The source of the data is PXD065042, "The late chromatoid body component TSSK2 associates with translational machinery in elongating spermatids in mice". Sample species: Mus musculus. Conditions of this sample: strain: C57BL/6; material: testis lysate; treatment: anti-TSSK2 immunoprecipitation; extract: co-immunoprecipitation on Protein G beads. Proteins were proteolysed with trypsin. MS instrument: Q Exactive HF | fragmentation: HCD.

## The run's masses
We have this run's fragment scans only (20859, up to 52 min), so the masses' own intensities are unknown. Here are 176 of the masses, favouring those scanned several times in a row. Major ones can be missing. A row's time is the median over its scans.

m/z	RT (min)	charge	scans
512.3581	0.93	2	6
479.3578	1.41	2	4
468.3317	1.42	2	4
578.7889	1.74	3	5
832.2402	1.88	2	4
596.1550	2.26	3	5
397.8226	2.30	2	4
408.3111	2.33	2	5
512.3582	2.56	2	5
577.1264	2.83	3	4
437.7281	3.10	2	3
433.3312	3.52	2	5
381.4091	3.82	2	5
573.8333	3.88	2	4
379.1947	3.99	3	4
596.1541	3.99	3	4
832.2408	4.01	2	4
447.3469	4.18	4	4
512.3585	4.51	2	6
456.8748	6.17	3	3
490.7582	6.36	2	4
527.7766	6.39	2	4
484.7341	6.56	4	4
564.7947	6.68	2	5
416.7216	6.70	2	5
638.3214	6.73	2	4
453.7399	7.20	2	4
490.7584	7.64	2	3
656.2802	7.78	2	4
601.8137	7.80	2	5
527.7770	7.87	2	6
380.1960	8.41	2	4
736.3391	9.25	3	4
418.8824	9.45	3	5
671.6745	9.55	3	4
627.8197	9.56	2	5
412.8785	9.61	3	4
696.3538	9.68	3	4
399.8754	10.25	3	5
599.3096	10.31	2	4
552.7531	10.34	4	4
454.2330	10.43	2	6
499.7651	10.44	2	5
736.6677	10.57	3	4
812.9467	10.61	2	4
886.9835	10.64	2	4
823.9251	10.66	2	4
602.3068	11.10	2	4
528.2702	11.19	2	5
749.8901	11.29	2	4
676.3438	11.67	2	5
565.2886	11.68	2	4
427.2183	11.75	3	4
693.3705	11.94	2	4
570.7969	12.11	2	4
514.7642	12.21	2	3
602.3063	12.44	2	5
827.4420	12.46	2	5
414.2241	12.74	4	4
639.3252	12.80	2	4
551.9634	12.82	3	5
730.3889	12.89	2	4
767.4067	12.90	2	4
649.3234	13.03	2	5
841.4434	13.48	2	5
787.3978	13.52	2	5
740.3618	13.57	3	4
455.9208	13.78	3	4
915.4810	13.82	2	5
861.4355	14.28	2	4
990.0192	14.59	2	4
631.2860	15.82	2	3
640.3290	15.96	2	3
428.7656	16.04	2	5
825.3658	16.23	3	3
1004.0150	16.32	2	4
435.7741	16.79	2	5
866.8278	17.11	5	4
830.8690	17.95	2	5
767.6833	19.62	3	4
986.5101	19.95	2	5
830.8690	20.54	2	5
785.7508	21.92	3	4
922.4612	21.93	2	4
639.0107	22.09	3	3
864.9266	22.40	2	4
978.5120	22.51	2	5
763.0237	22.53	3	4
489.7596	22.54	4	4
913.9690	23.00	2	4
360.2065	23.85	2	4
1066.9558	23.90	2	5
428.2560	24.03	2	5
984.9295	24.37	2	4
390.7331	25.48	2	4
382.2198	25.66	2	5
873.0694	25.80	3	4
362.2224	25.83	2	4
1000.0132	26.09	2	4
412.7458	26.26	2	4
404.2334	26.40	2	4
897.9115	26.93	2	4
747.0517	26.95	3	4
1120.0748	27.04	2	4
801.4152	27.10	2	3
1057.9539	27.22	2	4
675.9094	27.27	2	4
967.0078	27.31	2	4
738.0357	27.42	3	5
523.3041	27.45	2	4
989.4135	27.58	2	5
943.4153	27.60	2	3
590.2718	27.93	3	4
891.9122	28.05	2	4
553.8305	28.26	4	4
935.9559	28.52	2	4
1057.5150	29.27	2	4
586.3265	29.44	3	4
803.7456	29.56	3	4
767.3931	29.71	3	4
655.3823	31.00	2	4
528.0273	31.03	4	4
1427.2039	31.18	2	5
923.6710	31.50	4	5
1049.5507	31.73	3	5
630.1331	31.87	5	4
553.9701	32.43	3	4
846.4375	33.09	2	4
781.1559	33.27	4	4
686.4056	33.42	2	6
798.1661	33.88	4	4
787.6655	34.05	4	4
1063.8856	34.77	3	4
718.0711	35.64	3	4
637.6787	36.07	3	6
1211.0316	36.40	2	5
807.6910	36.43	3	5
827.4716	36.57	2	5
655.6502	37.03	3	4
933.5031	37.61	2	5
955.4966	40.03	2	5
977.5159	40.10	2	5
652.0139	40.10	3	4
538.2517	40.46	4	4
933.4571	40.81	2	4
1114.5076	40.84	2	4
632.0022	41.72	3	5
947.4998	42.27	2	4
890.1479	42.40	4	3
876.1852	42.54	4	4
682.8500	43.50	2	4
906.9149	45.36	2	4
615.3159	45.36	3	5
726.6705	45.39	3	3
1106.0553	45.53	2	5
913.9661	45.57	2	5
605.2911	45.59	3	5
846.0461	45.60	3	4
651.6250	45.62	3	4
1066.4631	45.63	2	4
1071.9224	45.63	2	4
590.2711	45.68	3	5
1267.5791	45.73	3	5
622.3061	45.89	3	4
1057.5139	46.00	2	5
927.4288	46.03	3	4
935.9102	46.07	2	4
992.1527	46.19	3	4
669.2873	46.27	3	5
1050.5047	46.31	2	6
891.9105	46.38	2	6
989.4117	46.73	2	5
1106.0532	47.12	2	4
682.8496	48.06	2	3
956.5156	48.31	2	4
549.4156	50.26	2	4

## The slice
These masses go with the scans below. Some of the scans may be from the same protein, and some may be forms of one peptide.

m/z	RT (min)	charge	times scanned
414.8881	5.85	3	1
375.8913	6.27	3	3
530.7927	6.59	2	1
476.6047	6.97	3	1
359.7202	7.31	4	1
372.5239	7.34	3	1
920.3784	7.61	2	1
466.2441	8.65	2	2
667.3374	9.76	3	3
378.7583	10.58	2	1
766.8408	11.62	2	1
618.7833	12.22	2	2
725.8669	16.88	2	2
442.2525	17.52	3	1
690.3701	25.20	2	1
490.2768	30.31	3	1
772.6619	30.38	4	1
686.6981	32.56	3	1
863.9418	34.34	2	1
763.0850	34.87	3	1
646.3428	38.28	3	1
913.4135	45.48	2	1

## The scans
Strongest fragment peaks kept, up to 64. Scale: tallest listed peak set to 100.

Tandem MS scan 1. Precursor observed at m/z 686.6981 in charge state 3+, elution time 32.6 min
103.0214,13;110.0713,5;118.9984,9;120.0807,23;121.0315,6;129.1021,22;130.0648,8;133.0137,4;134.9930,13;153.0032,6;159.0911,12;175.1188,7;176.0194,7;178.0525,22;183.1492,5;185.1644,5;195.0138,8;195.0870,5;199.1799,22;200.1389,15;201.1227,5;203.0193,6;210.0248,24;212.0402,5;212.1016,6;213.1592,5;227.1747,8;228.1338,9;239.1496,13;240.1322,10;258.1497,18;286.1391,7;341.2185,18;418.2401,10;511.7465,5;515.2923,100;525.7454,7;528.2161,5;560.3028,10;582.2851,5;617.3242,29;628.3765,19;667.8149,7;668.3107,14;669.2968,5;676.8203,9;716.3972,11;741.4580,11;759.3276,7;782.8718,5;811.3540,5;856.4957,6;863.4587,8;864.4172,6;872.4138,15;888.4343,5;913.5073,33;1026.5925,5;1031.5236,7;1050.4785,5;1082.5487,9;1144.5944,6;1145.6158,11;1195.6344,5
Peaks accounted for:
- y6, 560.3028
- y7, 617.3242
- y8, 716.3972
- y9, 863.4587
- b6, 759.3276
- b7, 872.4138
- b9, 1082.5487
- b10, 1195.6344
- y1-H2O, 129.1021
- imm H, 110.0713
- imm F, 120.0807
Suggested sequence: TYLDHEIPILFVGPTGTGK [probable]

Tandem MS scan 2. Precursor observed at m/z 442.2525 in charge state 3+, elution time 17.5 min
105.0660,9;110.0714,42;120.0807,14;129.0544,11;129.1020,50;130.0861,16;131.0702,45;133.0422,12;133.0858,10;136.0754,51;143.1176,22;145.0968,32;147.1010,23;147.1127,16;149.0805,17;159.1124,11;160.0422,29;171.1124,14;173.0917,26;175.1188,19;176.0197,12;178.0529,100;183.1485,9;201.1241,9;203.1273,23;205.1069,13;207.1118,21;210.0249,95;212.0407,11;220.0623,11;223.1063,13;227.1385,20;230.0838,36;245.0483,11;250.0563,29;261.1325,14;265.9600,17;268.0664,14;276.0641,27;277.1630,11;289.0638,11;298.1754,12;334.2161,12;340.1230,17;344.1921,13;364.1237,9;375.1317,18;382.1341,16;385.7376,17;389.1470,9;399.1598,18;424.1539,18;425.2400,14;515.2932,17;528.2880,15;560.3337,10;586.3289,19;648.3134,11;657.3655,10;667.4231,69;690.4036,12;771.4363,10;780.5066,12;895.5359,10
Peaks accounted for:
- y1, 147.1127
- y3^2, 159.1124
- y6, 667.4231
- y6^2, 334.2161
- y7, 780.5066
- y8, 895.5359
- y9^2, 528.2880
- b2, 171.1124
- y1-H2O, 129.1020
- y1-NH3, 130.0861
- a2, 143.1176
- imm C(cam), 133.0422
Suggested sequence: VAVC(+57.02)DIPPRGLK [probable]

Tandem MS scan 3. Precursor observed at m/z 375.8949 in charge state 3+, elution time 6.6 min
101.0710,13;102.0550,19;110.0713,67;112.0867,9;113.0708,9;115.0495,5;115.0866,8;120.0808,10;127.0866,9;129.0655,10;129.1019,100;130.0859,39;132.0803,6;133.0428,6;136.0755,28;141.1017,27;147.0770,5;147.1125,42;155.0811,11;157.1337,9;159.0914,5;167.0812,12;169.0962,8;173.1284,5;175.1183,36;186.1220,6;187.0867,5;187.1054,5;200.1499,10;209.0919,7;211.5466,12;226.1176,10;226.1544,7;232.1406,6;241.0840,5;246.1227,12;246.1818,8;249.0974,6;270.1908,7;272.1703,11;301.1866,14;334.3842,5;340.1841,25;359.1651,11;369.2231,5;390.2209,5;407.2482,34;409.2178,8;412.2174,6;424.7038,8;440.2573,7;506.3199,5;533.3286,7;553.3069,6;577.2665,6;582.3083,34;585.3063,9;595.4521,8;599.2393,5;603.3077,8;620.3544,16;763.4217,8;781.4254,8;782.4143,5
Peaks accounted for:
- y1, 147.1125
- y2, 246.1818
- y3^2, 173.1284
- y5, 533.3286
- y6, 620.3544
- b2, 270.1908
- b3, 407.2482
- b4, 506.3199
- b7, 781.4254
- y1-H2O, 129.1019
- y1-NH3, 130.0859
- b2-NH3^2, 127.0866
- b3-NH3, 390.2209
- b7-H2O, 763.4217
- imm H, 110.0713
- imm R-NH3, 112.0867
Suggested sequence: IRHVSSTVVK [secure]

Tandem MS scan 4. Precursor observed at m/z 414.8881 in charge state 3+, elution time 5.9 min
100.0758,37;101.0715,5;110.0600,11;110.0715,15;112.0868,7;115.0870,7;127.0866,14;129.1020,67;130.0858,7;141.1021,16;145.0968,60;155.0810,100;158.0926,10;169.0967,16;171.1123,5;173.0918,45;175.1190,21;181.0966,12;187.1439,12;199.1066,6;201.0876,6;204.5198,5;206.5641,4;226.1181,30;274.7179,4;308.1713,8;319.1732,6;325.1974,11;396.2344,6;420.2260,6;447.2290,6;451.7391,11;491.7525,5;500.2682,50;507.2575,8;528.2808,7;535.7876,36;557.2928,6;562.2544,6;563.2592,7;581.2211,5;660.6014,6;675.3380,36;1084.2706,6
Peaks accounted for:
- y1, 175.1190
- y3, 319.1732
- y4, 420.2260
- y5, 507.2575
- y7, 675.3380
- y9^2, 451.7391
- y10^2, 500.2682
- y11^2, 535.7876
- b2, 173.0918
- y1-NH3, 158.0926
- y10-NH3^2, 491.7525
- b2-H2O, 155.0810
- b3-H2O, 226.1181
- a2, 145.0968
- int AP-CO, 141.1021
- int AP, 169.0967
- int PAR, 325.1974
- int APAR, 396.2344
- imm R-NH3, 112.0868
Suggested sequence: ATAPARPASTSGR [secure]

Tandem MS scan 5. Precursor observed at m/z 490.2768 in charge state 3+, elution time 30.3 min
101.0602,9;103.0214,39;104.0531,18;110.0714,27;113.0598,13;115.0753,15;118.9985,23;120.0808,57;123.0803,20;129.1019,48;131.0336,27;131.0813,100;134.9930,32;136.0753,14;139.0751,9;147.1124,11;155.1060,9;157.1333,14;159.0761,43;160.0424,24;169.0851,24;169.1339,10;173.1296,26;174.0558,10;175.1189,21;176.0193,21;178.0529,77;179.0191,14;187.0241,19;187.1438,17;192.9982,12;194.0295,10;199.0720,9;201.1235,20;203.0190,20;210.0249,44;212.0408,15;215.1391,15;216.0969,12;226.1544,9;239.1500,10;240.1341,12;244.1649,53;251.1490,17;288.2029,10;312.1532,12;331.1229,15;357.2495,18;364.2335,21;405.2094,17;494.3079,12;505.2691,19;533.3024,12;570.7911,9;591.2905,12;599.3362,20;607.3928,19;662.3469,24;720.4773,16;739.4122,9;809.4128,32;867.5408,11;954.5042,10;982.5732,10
Peaks accounted for:
- y1, 147.1124
- y2, 244.1649
- y3, 357.2495
- y4, 494.3079
- y5, 607.3928
- y6, 720.4773
- y7, 867.5408
- y8, 982.5732
- y10^2, 599.3362
- b2, 159.0761
- y1-H2O, 129.1019
- y2-H2O, 226.1544
- a2, 131.0813
- int TND, 331.1229
- int LLH, 364.2335
- imm H, 110.0714
- imm F, 120.0808
Suggested sequence: SAITNDFLLHLPK [secure]

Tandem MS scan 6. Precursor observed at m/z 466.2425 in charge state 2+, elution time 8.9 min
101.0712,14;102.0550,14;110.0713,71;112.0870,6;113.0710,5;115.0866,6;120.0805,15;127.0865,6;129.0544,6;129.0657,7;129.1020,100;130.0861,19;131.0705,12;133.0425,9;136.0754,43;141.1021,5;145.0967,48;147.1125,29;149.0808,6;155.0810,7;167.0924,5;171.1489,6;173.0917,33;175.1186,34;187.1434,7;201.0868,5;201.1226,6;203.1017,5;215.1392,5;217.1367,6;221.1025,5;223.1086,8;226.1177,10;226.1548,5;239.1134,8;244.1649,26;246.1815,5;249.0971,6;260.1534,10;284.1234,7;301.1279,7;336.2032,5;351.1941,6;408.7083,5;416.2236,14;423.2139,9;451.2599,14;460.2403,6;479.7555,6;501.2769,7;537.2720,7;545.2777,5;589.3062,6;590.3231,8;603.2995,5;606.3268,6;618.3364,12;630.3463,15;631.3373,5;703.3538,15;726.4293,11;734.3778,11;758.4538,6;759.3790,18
Peaks accounted for:
- y1, 147.1125
- y2, 244.1649
- y4, 460.2403
- y6, 630.3463
- y7, 759.3790
- b2, 173.0917
- y1-H2O, 129.1020
- y1-NH3, 130.0861
- y2-H2O, 226.1548
- b2-H2O, 155.0810
- b3-H2O, 284.1234
- a2, 145.0967
- imm E, 102.0550
Suggested sequence: TAEGLSEPK [secure]

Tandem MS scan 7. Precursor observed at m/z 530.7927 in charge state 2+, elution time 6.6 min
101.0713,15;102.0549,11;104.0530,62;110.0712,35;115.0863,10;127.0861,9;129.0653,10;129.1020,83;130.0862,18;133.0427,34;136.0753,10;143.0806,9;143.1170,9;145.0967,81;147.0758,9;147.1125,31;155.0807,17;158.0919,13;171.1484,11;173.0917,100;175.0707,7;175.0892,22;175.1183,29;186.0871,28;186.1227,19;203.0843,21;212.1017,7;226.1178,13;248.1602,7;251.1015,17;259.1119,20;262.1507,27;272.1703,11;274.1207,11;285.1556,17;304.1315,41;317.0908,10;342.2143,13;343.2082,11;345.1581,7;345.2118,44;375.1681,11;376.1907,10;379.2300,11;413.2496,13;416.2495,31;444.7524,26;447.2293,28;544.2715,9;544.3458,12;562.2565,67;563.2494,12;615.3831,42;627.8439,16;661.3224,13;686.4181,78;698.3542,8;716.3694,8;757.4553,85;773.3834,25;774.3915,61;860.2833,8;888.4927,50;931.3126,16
Peaks accounted for:
- y1, 147.1125
- y2, 248.1602
- y3, 345.2118
- y4, 416.2495
- y5, 544.3458
- y6, 615.3831
- y7, 686.4181
- y8, 757.4553
- y8^2, 379.2300
- y9, 888.4927
- y9^2, 444.7524
- b2, 173.0917
- b3, 304.1315
- b4, 375.1681
- b8, 716.3694
- y1-H2O, 129.1020
- y1-NH3, 130.0862
- b2-H2O, 155.0807
- b8-H2O, 698.3542
- a2, 145.0967
- int AA-CO, 115.0863
- int AA, 143.0806
- int AM-CO, 175.0892
- int AM, 203.0843
- int AMA, 274.1207
- int AAAK, 342.2143
- int AMAA, 345.1581
- imm M, 104.0530
Suggested sequence: TAMAAAKAPTK [secure]

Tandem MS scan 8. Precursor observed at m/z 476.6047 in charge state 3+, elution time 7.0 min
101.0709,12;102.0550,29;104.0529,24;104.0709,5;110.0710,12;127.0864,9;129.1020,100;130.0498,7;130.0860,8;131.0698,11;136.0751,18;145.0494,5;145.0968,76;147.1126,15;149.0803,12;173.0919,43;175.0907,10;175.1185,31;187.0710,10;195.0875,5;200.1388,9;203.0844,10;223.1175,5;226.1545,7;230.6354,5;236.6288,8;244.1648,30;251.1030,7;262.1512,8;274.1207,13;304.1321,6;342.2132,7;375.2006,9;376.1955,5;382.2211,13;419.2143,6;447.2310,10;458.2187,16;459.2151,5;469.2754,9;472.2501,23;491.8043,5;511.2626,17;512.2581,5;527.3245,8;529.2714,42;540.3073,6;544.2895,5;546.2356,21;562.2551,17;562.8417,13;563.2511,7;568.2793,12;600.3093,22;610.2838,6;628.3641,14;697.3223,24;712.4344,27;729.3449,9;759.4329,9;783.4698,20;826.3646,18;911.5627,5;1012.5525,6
Relative to scan 7, the neutral mass is about 367.22 Da heavier. The peaks in common include that scan's b2, b3 and y1. Moved by the same mass, divided by the ion's charge: that scan's y3 to 712.4344 (y7 here), y4 to 783.4698 (y8 here), y5 to 911.5627 (y9 here), y8^2 to 562.8417 (y12^2 here), y9^2 to 628.3641 (y13^2 here).
Peaks accounted for:
- y1, 147.1126
- y2, 244.1648
- y7, 712.4344
- y8, 783.4698
- y9, 911.5627
- y10^2, 491.8043
- y11^2, 527.3245
- y12^2, 562.8417
- y13^2, 628.3641
- b2, 173.0919
- b3, 304.1321
- y1-H2O, 129.1020
- y1-NH3, 130.0860
- y2-H2O, 226.1545
- a2, 145.0968
- int AMA, 274.1207
- int AAAK, 342.2132
- int PTKAA, 469.2754
- imm M, 104.0529
Suggested sequence: TAMAAAKAPTKAAPK [secure]
Likely co-fragmented peptide: RGPAEGEEAGPAER/3 at m/z 475.89, with y1 175.1185, y3 375.2006, b4 382.2211, y4 472.2501, b5 511.2626, y5 529.2714, b6 568.2793, y6 600.3093, b7 697.3223, b8 826.3646

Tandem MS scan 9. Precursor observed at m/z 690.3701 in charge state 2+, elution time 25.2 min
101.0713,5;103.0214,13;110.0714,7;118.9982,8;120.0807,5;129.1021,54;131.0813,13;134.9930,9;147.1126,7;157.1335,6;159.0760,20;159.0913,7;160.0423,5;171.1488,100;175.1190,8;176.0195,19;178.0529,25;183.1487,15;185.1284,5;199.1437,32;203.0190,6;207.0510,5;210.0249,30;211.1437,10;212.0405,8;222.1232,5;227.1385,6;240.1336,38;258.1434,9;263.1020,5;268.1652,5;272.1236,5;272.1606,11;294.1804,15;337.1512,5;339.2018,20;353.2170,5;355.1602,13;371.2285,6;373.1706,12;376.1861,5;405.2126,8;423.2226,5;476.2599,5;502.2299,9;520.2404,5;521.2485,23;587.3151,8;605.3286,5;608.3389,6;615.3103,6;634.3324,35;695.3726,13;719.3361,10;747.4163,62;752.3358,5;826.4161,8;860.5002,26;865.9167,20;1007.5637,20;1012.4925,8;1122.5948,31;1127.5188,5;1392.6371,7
Peaks accounted for:
- y1, 175.1190
- y4, 521.2485
- y5, 634.3324
- y6, 747.4163
- y7, 860.5002
- y8, 1007.5637
- y9, 1122.5948
- b2, 258.1434
- b3, 373.1706
- b4, 520.2404
- b2-H2O, 240.1336
- b3-H2O, 355.1602
- b4-H2O, 502.2299
- b5-H2O, 615.3103
- int DFI, 376.1861
- imm F, 120.0807
Suggested sequence: EKDFIILSC(+57.02)VR [secure]

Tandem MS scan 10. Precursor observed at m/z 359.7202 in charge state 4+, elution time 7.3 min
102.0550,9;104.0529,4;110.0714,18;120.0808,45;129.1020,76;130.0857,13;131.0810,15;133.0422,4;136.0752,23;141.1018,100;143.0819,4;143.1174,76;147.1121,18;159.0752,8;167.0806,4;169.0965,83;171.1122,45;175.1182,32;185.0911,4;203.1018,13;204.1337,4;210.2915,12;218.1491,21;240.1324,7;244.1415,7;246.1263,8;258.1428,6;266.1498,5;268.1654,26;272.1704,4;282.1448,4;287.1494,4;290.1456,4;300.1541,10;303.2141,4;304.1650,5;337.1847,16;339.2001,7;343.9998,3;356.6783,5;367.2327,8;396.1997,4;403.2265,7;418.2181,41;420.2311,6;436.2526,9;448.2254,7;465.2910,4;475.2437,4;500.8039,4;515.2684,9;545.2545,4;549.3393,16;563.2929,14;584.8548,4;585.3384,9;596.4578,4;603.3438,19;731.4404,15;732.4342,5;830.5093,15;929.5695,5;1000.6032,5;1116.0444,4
Peaks accounted for:
- y1, 147.1121
- y2, 218.1491
- y4, 475.2437
- y5, 603.3438
- y6, 731.4404
- y7, 830.5093
- y8, 929.5695
- y8^2, 465.2910
- y9, 1000.6032
- y9^2, 500.8039
- y10^2, 549.3393
- y11^2, 584.8548
- b2, 171.1122
- b3, 268.1654
- b4, 339.2001
- b5, 436.2526
- y1-H2O, 129.1020
- y1-NH3, 130.0857
- y5-H2O, 585.3384
- a2, 143.1174
- int APA, 240.1324
- int PAP, 266.1498
- int APAP, 337.1847
- int PAVV, 367.2327
- imm E, 102.0550
Suggested sequence: VAPAPAVVKKQEAK [secure]

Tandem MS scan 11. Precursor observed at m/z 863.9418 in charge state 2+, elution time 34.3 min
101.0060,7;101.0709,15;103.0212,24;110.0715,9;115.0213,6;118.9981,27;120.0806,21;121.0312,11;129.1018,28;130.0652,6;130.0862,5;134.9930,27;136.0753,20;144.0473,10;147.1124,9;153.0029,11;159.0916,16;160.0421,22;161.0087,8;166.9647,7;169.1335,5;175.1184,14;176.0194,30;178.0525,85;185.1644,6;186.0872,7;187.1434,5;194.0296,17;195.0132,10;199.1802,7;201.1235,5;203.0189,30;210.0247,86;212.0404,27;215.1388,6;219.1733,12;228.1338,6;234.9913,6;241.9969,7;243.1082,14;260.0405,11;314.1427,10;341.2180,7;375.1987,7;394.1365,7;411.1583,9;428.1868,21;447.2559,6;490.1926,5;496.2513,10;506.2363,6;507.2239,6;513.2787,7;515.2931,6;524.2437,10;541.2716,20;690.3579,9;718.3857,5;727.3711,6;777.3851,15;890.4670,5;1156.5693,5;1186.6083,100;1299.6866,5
Peaks accounted for:
- y1, 175.1184
- y3, 375.1987
- y4, 506.2363
- y6, 718.3857
- y10, 1186.6083
- y11, 1299.6866
- b2, 186.0872
- b3, 314.1427
- b4, 428.1868
- b5, 541.2716
- b4-NH3, 411.1583
- b5-NH3, 524.2437
- a5, 513.2787
- imm Q, 101.0709
Suggested sequence: ANQNIPEELVLMAER [secure]

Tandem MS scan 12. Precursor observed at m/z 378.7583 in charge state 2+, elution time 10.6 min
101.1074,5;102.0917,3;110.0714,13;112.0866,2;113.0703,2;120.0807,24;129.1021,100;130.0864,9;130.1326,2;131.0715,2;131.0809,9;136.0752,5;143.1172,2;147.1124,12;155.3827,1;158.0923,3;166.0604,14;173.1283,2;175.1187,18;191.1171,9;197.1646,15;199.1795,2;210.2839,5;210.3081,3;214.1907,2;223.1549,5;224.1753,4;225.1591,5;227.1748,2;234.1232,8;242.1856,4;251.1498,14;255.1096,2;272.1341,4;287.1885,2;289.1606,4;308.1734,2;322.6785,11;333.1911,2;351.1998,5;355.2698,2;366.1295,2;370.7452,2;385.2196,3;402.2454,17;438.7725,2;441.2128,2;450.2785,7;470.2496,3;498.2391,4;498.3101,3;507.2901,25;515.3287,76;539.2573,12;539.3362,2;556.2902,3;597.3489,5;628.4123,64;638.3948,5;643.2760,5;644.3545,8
Peaks accounted for:
- y1, 175.1187
- y4, 402.2454
- y5, 515.3287
- y6, 628.4123
- b2, 242.1856
- b3, 355.2698
- y1-NH3, 158.0923
- y4-NH3, 385.2196
- b2-H2O, 224.1753
- b2-NH3, 225.1591
- a1, 101.1074
- a2, 214.1907
- imm R-NH3, 112.0866
Suggested sequence: KILGAVR [secure]
Likely co-fragmented peptide: IHGVGFK/2 at m/z 379.22, with y1 147.1124, b2 251.1498, b3 308.1734, y3 351.1998, y5 507.2901, y6 644.3545

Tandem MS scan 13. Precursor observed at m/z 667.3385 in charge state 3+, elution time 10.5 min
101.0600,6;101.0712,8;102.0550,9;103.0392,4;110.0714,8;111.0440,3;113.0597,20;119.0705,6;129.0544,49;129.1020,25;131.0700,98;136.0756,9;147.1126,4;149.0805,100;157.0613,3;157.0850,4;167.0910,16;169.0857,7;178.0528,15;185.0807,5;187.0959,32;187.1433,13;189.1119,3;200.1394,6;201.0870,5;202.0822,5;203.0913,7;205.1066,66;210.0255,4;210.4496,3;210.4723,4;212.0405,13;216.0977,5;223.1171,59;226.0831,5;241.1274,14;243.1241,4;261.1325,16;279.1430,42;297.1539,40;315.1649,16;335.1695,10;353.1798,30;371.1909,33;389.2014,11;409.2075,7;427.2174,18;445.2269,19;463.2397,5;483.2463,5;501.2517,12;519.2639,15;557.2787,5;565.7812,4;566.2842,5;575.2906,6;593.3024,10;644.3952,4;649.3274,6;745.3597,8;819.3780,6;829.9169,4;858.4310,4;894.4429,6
Peaks accounted for: nothing assigned
Suggested sequence: not identified

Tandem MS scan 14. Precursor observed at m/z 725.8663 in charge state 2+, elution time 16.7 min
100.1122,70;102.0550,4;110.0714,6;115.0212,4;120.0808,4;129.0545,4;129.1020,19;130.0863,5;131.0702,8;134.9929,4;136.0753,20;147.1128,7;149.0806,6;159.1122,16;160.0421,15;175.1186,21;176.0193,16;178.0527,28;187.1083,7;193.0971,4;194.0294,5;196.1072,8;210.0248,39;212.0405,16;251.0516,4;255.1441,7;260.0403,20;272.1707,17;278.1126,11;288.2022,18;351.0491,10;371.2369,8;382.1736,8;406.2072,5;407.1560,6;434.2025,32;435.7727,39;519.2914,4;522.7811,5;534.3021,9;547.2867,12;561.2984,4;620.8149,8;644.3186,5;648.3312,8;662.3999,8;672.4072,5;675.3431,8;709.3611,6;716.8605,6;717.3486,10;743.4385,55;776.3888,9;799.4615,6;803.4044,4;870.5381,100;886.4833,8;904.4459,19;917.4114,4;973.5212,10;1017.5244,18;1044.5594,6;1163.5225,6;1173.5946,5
Peaks accounted for:
- y1, 175.1186
- y2, 272.1707
- y3, 371.2369
- y4, 534.3021
- y5, 662.3999
- y6, 799.4615
- y7, 886.4833
- y8, 973.5212
- y9, 1044.5594
- y9^2, 522.7811
- y10, 1173.5946
- y11^2, 644.3186
- b2, 278.1126
- b3, 407.1560
- b8, 917.4114
- y2-NH3, 255.1441
- precursor-H2O^2, 716.8605
- precursor-NH3^2, 717.3486
- imm E, 102.0550
- imm H, 110.0714
- imm Y, 136.0753
Suggested sequence: YNEASSHKYVPR [probable]

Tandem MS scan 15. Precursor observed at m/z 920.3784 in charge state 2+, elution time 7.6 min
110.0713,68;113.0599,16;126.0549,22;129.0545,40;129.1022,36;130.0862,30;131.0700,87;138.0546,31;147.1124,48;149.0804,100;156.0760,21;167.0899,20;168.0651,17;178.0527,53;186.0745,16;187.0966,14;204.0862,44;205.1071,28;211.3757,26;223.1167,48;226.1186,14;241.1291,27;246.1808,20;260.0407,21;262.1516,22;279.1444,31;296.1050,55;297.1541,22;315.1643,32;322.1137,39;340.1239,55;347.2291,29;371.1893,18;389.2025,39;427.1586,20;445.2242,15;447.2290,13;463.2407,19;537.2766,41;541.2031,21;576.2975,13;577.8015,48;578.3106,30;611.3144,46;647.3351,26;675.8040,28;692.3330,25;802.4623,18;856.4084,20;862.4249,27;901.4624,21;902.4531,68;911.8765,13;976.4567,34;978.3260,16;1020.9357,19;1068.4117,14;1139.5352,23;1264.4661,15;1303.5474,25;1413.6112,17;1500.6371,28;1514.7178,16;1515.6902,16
Peaks accounted for:
- y1, 147.1124
- y2, 246.1808
- y3, 347.2291
- y5, 576.2975
- y6, 647.3351
- y8, 862.4249
- y9, 976.4567
- y10, 1139.5352
- y12, 1413.6112
- y13, 1500.6371
- b3, 340.1239
- b4, 427.1586
- b5, 541.2031
- b8, 978.3260
- b11, 1264.4661
- y1-H2O, 129.1022
- y1-NH3, 130.0862
- y4-NH3, 445.2242
- b3-H2O, 322.1137
- precursor-NH3^2, 911.8765
- imm H, 110.0713
Suggested sequence: SDHSNC(+57.02)YNSQANDTVK [secure]

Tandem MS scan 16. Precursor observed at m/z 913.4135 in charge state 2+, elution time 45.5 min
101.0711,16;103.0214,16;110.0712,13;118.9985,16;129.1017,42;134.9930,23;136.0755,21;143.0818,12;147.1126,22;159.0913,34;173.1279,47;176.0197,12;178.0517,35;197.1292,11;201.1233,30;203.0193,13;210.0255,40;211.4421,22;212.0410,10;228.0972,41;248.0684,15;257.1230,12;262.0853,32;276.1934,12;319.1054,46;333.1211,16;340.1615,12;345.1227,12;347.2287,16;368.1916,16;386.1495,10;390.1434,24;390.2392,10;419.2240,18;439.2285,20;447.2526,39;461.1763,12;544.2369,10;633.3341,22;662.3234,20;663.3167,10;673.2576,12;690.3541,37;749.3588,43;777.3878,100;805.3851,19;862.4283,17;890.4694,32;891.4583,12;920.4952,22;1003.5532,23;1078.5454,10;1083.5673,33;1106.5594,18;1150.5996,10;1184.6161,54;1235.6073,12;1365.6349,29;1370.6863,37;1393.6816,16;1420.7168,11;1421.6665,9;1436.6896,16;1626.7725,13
Peaks accounted for: nothing assigned
Suggested sequence: no confident match

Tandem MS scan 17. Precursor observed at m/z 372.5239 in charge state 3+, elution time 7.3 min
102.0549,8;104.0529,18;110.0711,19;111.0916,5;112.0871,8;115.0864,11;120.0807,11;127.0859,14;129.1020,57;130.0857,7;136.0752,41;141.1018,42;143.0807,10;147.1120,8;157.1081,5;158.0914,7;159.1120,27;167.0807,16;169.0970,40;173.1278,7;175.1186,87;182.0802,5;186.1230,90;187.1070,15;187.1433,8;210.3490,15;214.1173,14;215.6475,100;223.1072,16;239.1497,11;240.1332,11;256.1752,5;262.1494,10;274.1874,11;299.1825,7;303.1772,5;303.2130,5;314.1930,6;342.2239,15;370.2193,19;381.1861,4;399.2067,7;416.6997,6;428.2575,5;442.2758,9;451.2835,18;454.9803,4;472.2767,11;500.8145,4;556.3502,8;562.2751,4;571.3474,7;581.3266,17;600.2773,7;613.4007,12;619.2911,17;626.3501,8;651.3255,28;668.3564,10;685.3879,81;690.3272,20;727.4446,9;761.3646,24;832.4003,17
Peaks accounted for:
- y1, 175.1186
- y2, 262.1494
- y3, 399.2067
- y4, 562.2751
- y5, 619.2911
- y6, 690.3272
- y7, 761.3646
- y7^2, 381.1861
- y8, 832.4003
- y8^2, 416.6997
- b2, 187.1070
- y1-H2O, 157.1081
- y1-NH3, 158.0914
- b2-H2O, 169.0970
- a2, 159.1120
- int AAA, 214.1173
- int PAA, 240.1332
- imm H, 110.0711
- imm R-NH3, 112.0871
- imm Y, 136.0752
Suggested sequence: VSPAAAGYHSR [secure]

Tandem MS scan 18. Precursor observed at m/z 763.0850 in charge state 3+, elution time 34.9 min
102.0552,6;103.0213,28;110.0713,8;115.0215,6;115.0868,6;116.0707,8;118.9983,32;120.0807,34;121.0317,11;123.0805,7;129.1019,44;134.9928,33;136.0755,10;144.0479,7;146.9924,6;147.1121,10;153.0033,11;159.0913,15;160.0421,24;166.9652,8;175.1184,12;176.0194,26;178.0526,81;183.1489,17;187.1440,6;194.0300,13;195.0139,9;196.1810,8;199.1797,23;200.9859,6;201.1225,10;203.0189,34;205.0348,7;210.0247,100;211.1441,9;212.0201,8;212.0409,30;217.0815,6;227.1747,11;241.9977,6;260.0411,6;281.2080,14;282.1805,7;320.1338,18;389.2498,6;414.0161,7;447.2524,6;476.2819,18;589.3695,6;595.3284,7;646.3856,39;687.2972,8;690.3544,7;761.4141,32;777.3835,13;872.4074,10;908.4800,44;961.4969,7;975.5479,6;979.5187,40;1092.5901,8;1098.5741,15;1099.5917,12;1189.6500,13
Peaks accounted for:
- y1, 175.1184
- y3, 389.2498
- y4, 476.2819
- y5, 589.3695
- y6, 646.3856
- y7, 761.4141
- y8, 908.4800
- y9, 979.5187
- y10, 1092.5901
- y11, 1189.6500
- y11^2, 595.3284
- b2, 227.1747
- b10, 1098.5741
- y9-H2O, 961.4969
- a2, 199.1797
- int PLA, 282.1805
- int PPTFED, 687.2972
- imm E, 102.0552
- imm F, 120.0807
Suggested sequence: LLKGPPTFEDPLAFDGLSLTR [secure]

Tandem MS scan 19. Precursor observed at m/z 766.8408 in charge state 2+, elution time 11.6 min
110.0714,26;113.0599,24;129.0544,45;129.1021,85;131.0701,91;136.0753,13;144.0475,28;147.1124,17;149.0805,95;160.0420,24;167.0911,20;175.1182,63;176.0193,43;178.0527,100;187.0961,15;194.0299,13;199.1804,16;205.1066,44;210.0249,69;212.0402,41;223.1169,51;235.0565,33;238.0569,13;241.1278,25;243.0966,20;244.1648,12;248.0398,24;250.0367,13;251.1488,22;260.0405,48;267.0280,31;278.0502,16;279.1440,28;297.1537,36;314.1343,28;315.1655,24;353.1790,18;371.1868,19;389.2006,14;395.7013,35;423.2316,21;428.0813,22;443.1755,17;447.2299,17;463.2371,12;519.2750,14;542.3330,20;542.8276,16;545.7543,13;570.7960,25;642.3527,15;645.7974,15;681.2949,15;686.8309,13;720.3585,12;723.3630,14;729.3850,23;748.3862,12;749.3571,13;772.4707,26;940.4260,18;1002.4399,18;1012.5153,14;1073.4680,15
Peaks accounted for:
- y1, 175.1182
- y10^2, 545.7543
- y12^2, 645.7974
- b2, 243.0966
- b3, 314.1343
- b4, 443.1755
- y9-NH3, 1002.4399
- y10-NH3, 1073.4680
Suggested sequence: (+42.01)-AEAEAGGDEARC(+57.02)VR [probable]

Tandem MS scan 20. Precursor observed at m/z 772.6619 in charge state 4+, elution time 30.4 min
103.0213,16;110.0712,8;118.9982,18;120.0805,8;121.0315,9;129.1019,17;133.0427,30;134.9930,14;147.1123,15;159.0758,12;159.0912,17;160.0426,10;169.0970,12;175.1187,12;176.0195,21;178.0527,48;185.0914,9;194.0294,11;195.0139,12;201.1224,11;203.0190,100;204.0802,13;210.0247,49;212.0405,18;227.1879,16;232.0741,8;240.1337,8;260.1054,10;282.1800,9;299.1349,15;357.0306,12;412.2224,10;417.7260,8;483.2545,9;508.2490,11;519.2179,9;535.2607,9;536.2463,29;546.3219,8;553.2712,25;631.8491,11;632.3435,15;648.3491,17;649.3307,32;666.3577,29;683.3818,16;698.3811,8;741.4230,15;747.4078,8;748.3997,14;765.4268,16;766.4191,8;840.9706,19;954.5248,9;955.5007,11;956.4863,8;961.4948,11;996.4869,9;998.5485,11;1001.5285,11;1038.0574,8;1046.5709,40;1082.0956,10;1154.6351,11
Peaks accounted for:
- y1, 147.1123
- y5, 546.3219
- y6, 683.3818
- y10, 1154.6351
- y15^2, 840.9706
- y17^2, 954.5248
- y19^2, 1046.5709
- y20^2, 1082.0956
- b6, 553.2712
- b7, 666.3577
- b8, 765.4268
- b10, 996.4869
- y1-H2O, 129.1019
- y4-NH3^2, 201.1224
- y19-NH3^2, 1038.0574
- b6-H2O, 535.2607
- b6-NH3, 536.2463
- b7-H2O, 648.3491
- b7-NH3, 649.3307
- b8-H2O, 747.4078
- b8-NH3, 748.3997
- int PSN, 299.1349
- int PSNIA, 483.2545
- imm H, 110.0712
- imm C(cam), 133.0427
Suggested sequence: QGNGPVLVC(+57.02)APSNIAVDQLTEKIHQTGLK [probable]

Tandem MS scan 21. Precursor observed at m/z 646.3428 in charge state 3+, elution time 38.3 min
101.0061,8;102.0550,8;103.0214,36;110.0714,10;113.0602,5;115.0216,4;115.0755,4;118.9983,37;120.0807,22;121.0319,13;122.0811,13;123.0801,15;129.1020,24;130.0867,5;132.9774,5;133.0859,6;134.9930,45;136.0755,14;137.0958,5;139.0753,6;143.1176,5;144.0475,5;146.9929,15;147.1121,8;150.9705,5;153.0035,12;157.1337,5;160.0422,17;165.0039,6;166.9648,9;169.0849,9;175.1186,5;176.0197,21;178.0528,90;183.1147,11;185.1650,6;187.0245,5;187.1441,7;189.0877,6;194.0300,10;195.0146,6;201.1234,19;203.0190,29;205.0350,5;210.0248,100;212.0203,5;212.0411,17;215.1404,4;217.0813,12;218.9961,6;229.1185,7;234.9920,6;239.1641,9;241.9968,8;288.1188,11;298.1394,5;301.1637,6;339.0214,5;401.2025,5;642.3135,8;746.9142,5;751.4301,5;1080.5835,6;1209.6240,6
Peaks accounted for:
- y1, 147.1121
- y6, 751.4301
- y9, 1080.5835
- y10, 1209.6240
- y13^2, 746.9142
- b2, 229.1185
- y1-H2O, 129.1020
- y1-NH3, 130.0867
- b3-H2O, 298.1394
- a1, 102.0550
- a2, 201.1234
- imm F, 120.0807
Suggested sequence: EVSEALVEDTLTDFLKK [probable]

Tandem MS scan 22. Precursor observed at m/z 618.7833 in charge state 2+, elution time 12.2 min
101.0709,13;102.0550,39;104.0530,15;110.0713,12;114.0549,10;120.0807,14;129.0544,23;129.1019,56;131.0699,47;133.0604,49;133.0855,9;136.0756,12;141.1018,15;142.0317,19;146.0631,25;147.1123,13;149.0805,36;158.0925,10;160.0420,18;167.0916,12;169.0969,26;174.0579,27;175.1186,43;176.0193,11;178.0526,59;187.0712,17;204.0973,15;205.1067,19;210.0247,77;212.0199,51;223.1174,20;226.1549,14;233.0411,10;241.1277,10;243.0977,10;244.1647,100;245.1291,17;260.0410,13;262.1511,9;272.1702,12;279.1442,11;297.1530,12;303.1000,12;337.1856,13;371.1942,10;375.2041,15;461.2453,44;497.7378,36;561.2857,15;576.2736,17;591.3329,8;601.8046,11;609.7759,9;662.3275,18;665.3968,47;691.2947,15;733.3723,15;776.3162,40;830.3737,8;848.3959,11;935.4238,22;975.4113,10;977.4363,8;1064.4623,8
Peaks accounted for:
- y1, 175.1186
- y2, 262.1511
- y4, 461.2453
- y5, 576.2736
- y6, 691.2947
- y8^2, 497.7378
- b1, 114.0549
- b2, 243.0977
- b6, 776.3162
- b8, 975.4113
- y1-NH3, 158.0925
- y7-NH3, 830.3737
- y8-NH3, 977.4363
- precursor-H2O^2, 609.7759
- imm Q, 101.0709
- imm E, 102.0550
- imm F, 120.0807
Suggested sequence: (+42.01)-AEFRDDQASR [secure]

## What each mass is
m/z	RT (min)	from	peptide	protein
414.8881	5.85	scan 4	ATAPARPASTSGR	Tdrd9
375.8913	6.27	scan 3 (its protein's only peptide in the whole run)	IRHVSSTVVK	Hspa14 (rests on one peptide)
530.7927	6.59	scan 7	TAMAAAKAPTK	Rpl24
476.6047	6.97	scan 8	TAMAAAKAPTKAAPK	Rpl24
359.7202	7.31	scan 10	VAPAPAVVKKQEAK	Rpl7a
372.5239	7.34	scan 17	VSPAAAGYHSR	Trafd1
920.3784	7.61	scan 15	SDHSNC(+57.02)YNSQANDTVK	Meioc
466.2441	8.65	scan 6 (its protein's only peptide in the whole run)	TAEGLSEPK	Kctd3 (rests on one peptide)
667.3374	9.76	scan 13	no label	-
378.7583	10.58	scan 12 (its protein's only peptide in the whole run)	KILGAVR	Ush1g (rests on one peptide)
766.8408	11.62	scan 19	(+42.01)-AEAEAGGDEARC(+57.02)VR	Pgp
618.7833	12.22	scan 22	(+42.01)-AEFRDDQASR	Trafd1
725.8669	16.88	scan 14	YNEASSHKYVPR	Tubb3
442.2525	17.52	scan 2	VAVC(+57.02)DIPPRGLK	Tubb3 (or a close relative)
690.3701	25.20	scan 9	EKDFIILSC(+57.02)VR	Upf1
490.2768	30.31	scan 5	SAITNDFLLHLPK	Dnah3
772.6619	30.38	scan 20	QGNGPVLVC(+57.02)APSNIAVDQLTEKIHQTGLK	Upf1
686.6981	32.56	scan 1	TYLDHEIPILFVGPTGTGK	Dnah3
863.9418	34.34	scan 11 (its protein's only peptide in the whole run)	ANQNIPEELVLMAER	Ddx43 (rests on one peptide)
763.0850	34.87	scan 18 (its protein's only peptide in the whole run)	LLKGPPTFEDPLAFDGLSLTR	Evi5l (rests on one peptide)
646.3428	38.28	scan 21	EVSEALVEDTLTDFLKK	Dnah3
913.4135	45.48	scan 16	no label	-

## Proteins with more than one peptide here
- Scans 1, 5 and 21: 3 peptides of Dynein axonemal heavy chain 3 (Dnah3, Q8BW94). These scans cover residues 1264-1280 and 2029-2060 of its 4083 residues.
- Scans 2 and 14: 2 peptides of Tubulin beta-3 chain (Tubb3, Q9ERD7). These scans cover residues 51-62 and 351-362 of its 450 residues. 1 of the peptides could also come from a close relative.
- Scans 7 and 8: 2 peptides of Large ribosomal subunit protein eL24 (Rpl24, Q8BP67). These scans cover residues 125-139 of its 157 residues.
- Scans 9 and 20: 2 peptides of Regulator of nonsense transcripts 1 (Upf1, Q9EPU0). These scans cover residues 518-546 and 839-849 of its 1124 residues.
- Scans 17 and 22: 2 peptides of TRAF-type zinc finger domain-containing protein 1 (Trafd1, Q3UDK1). These scans cover residues 2-11 and 550-560 of its 580 residues.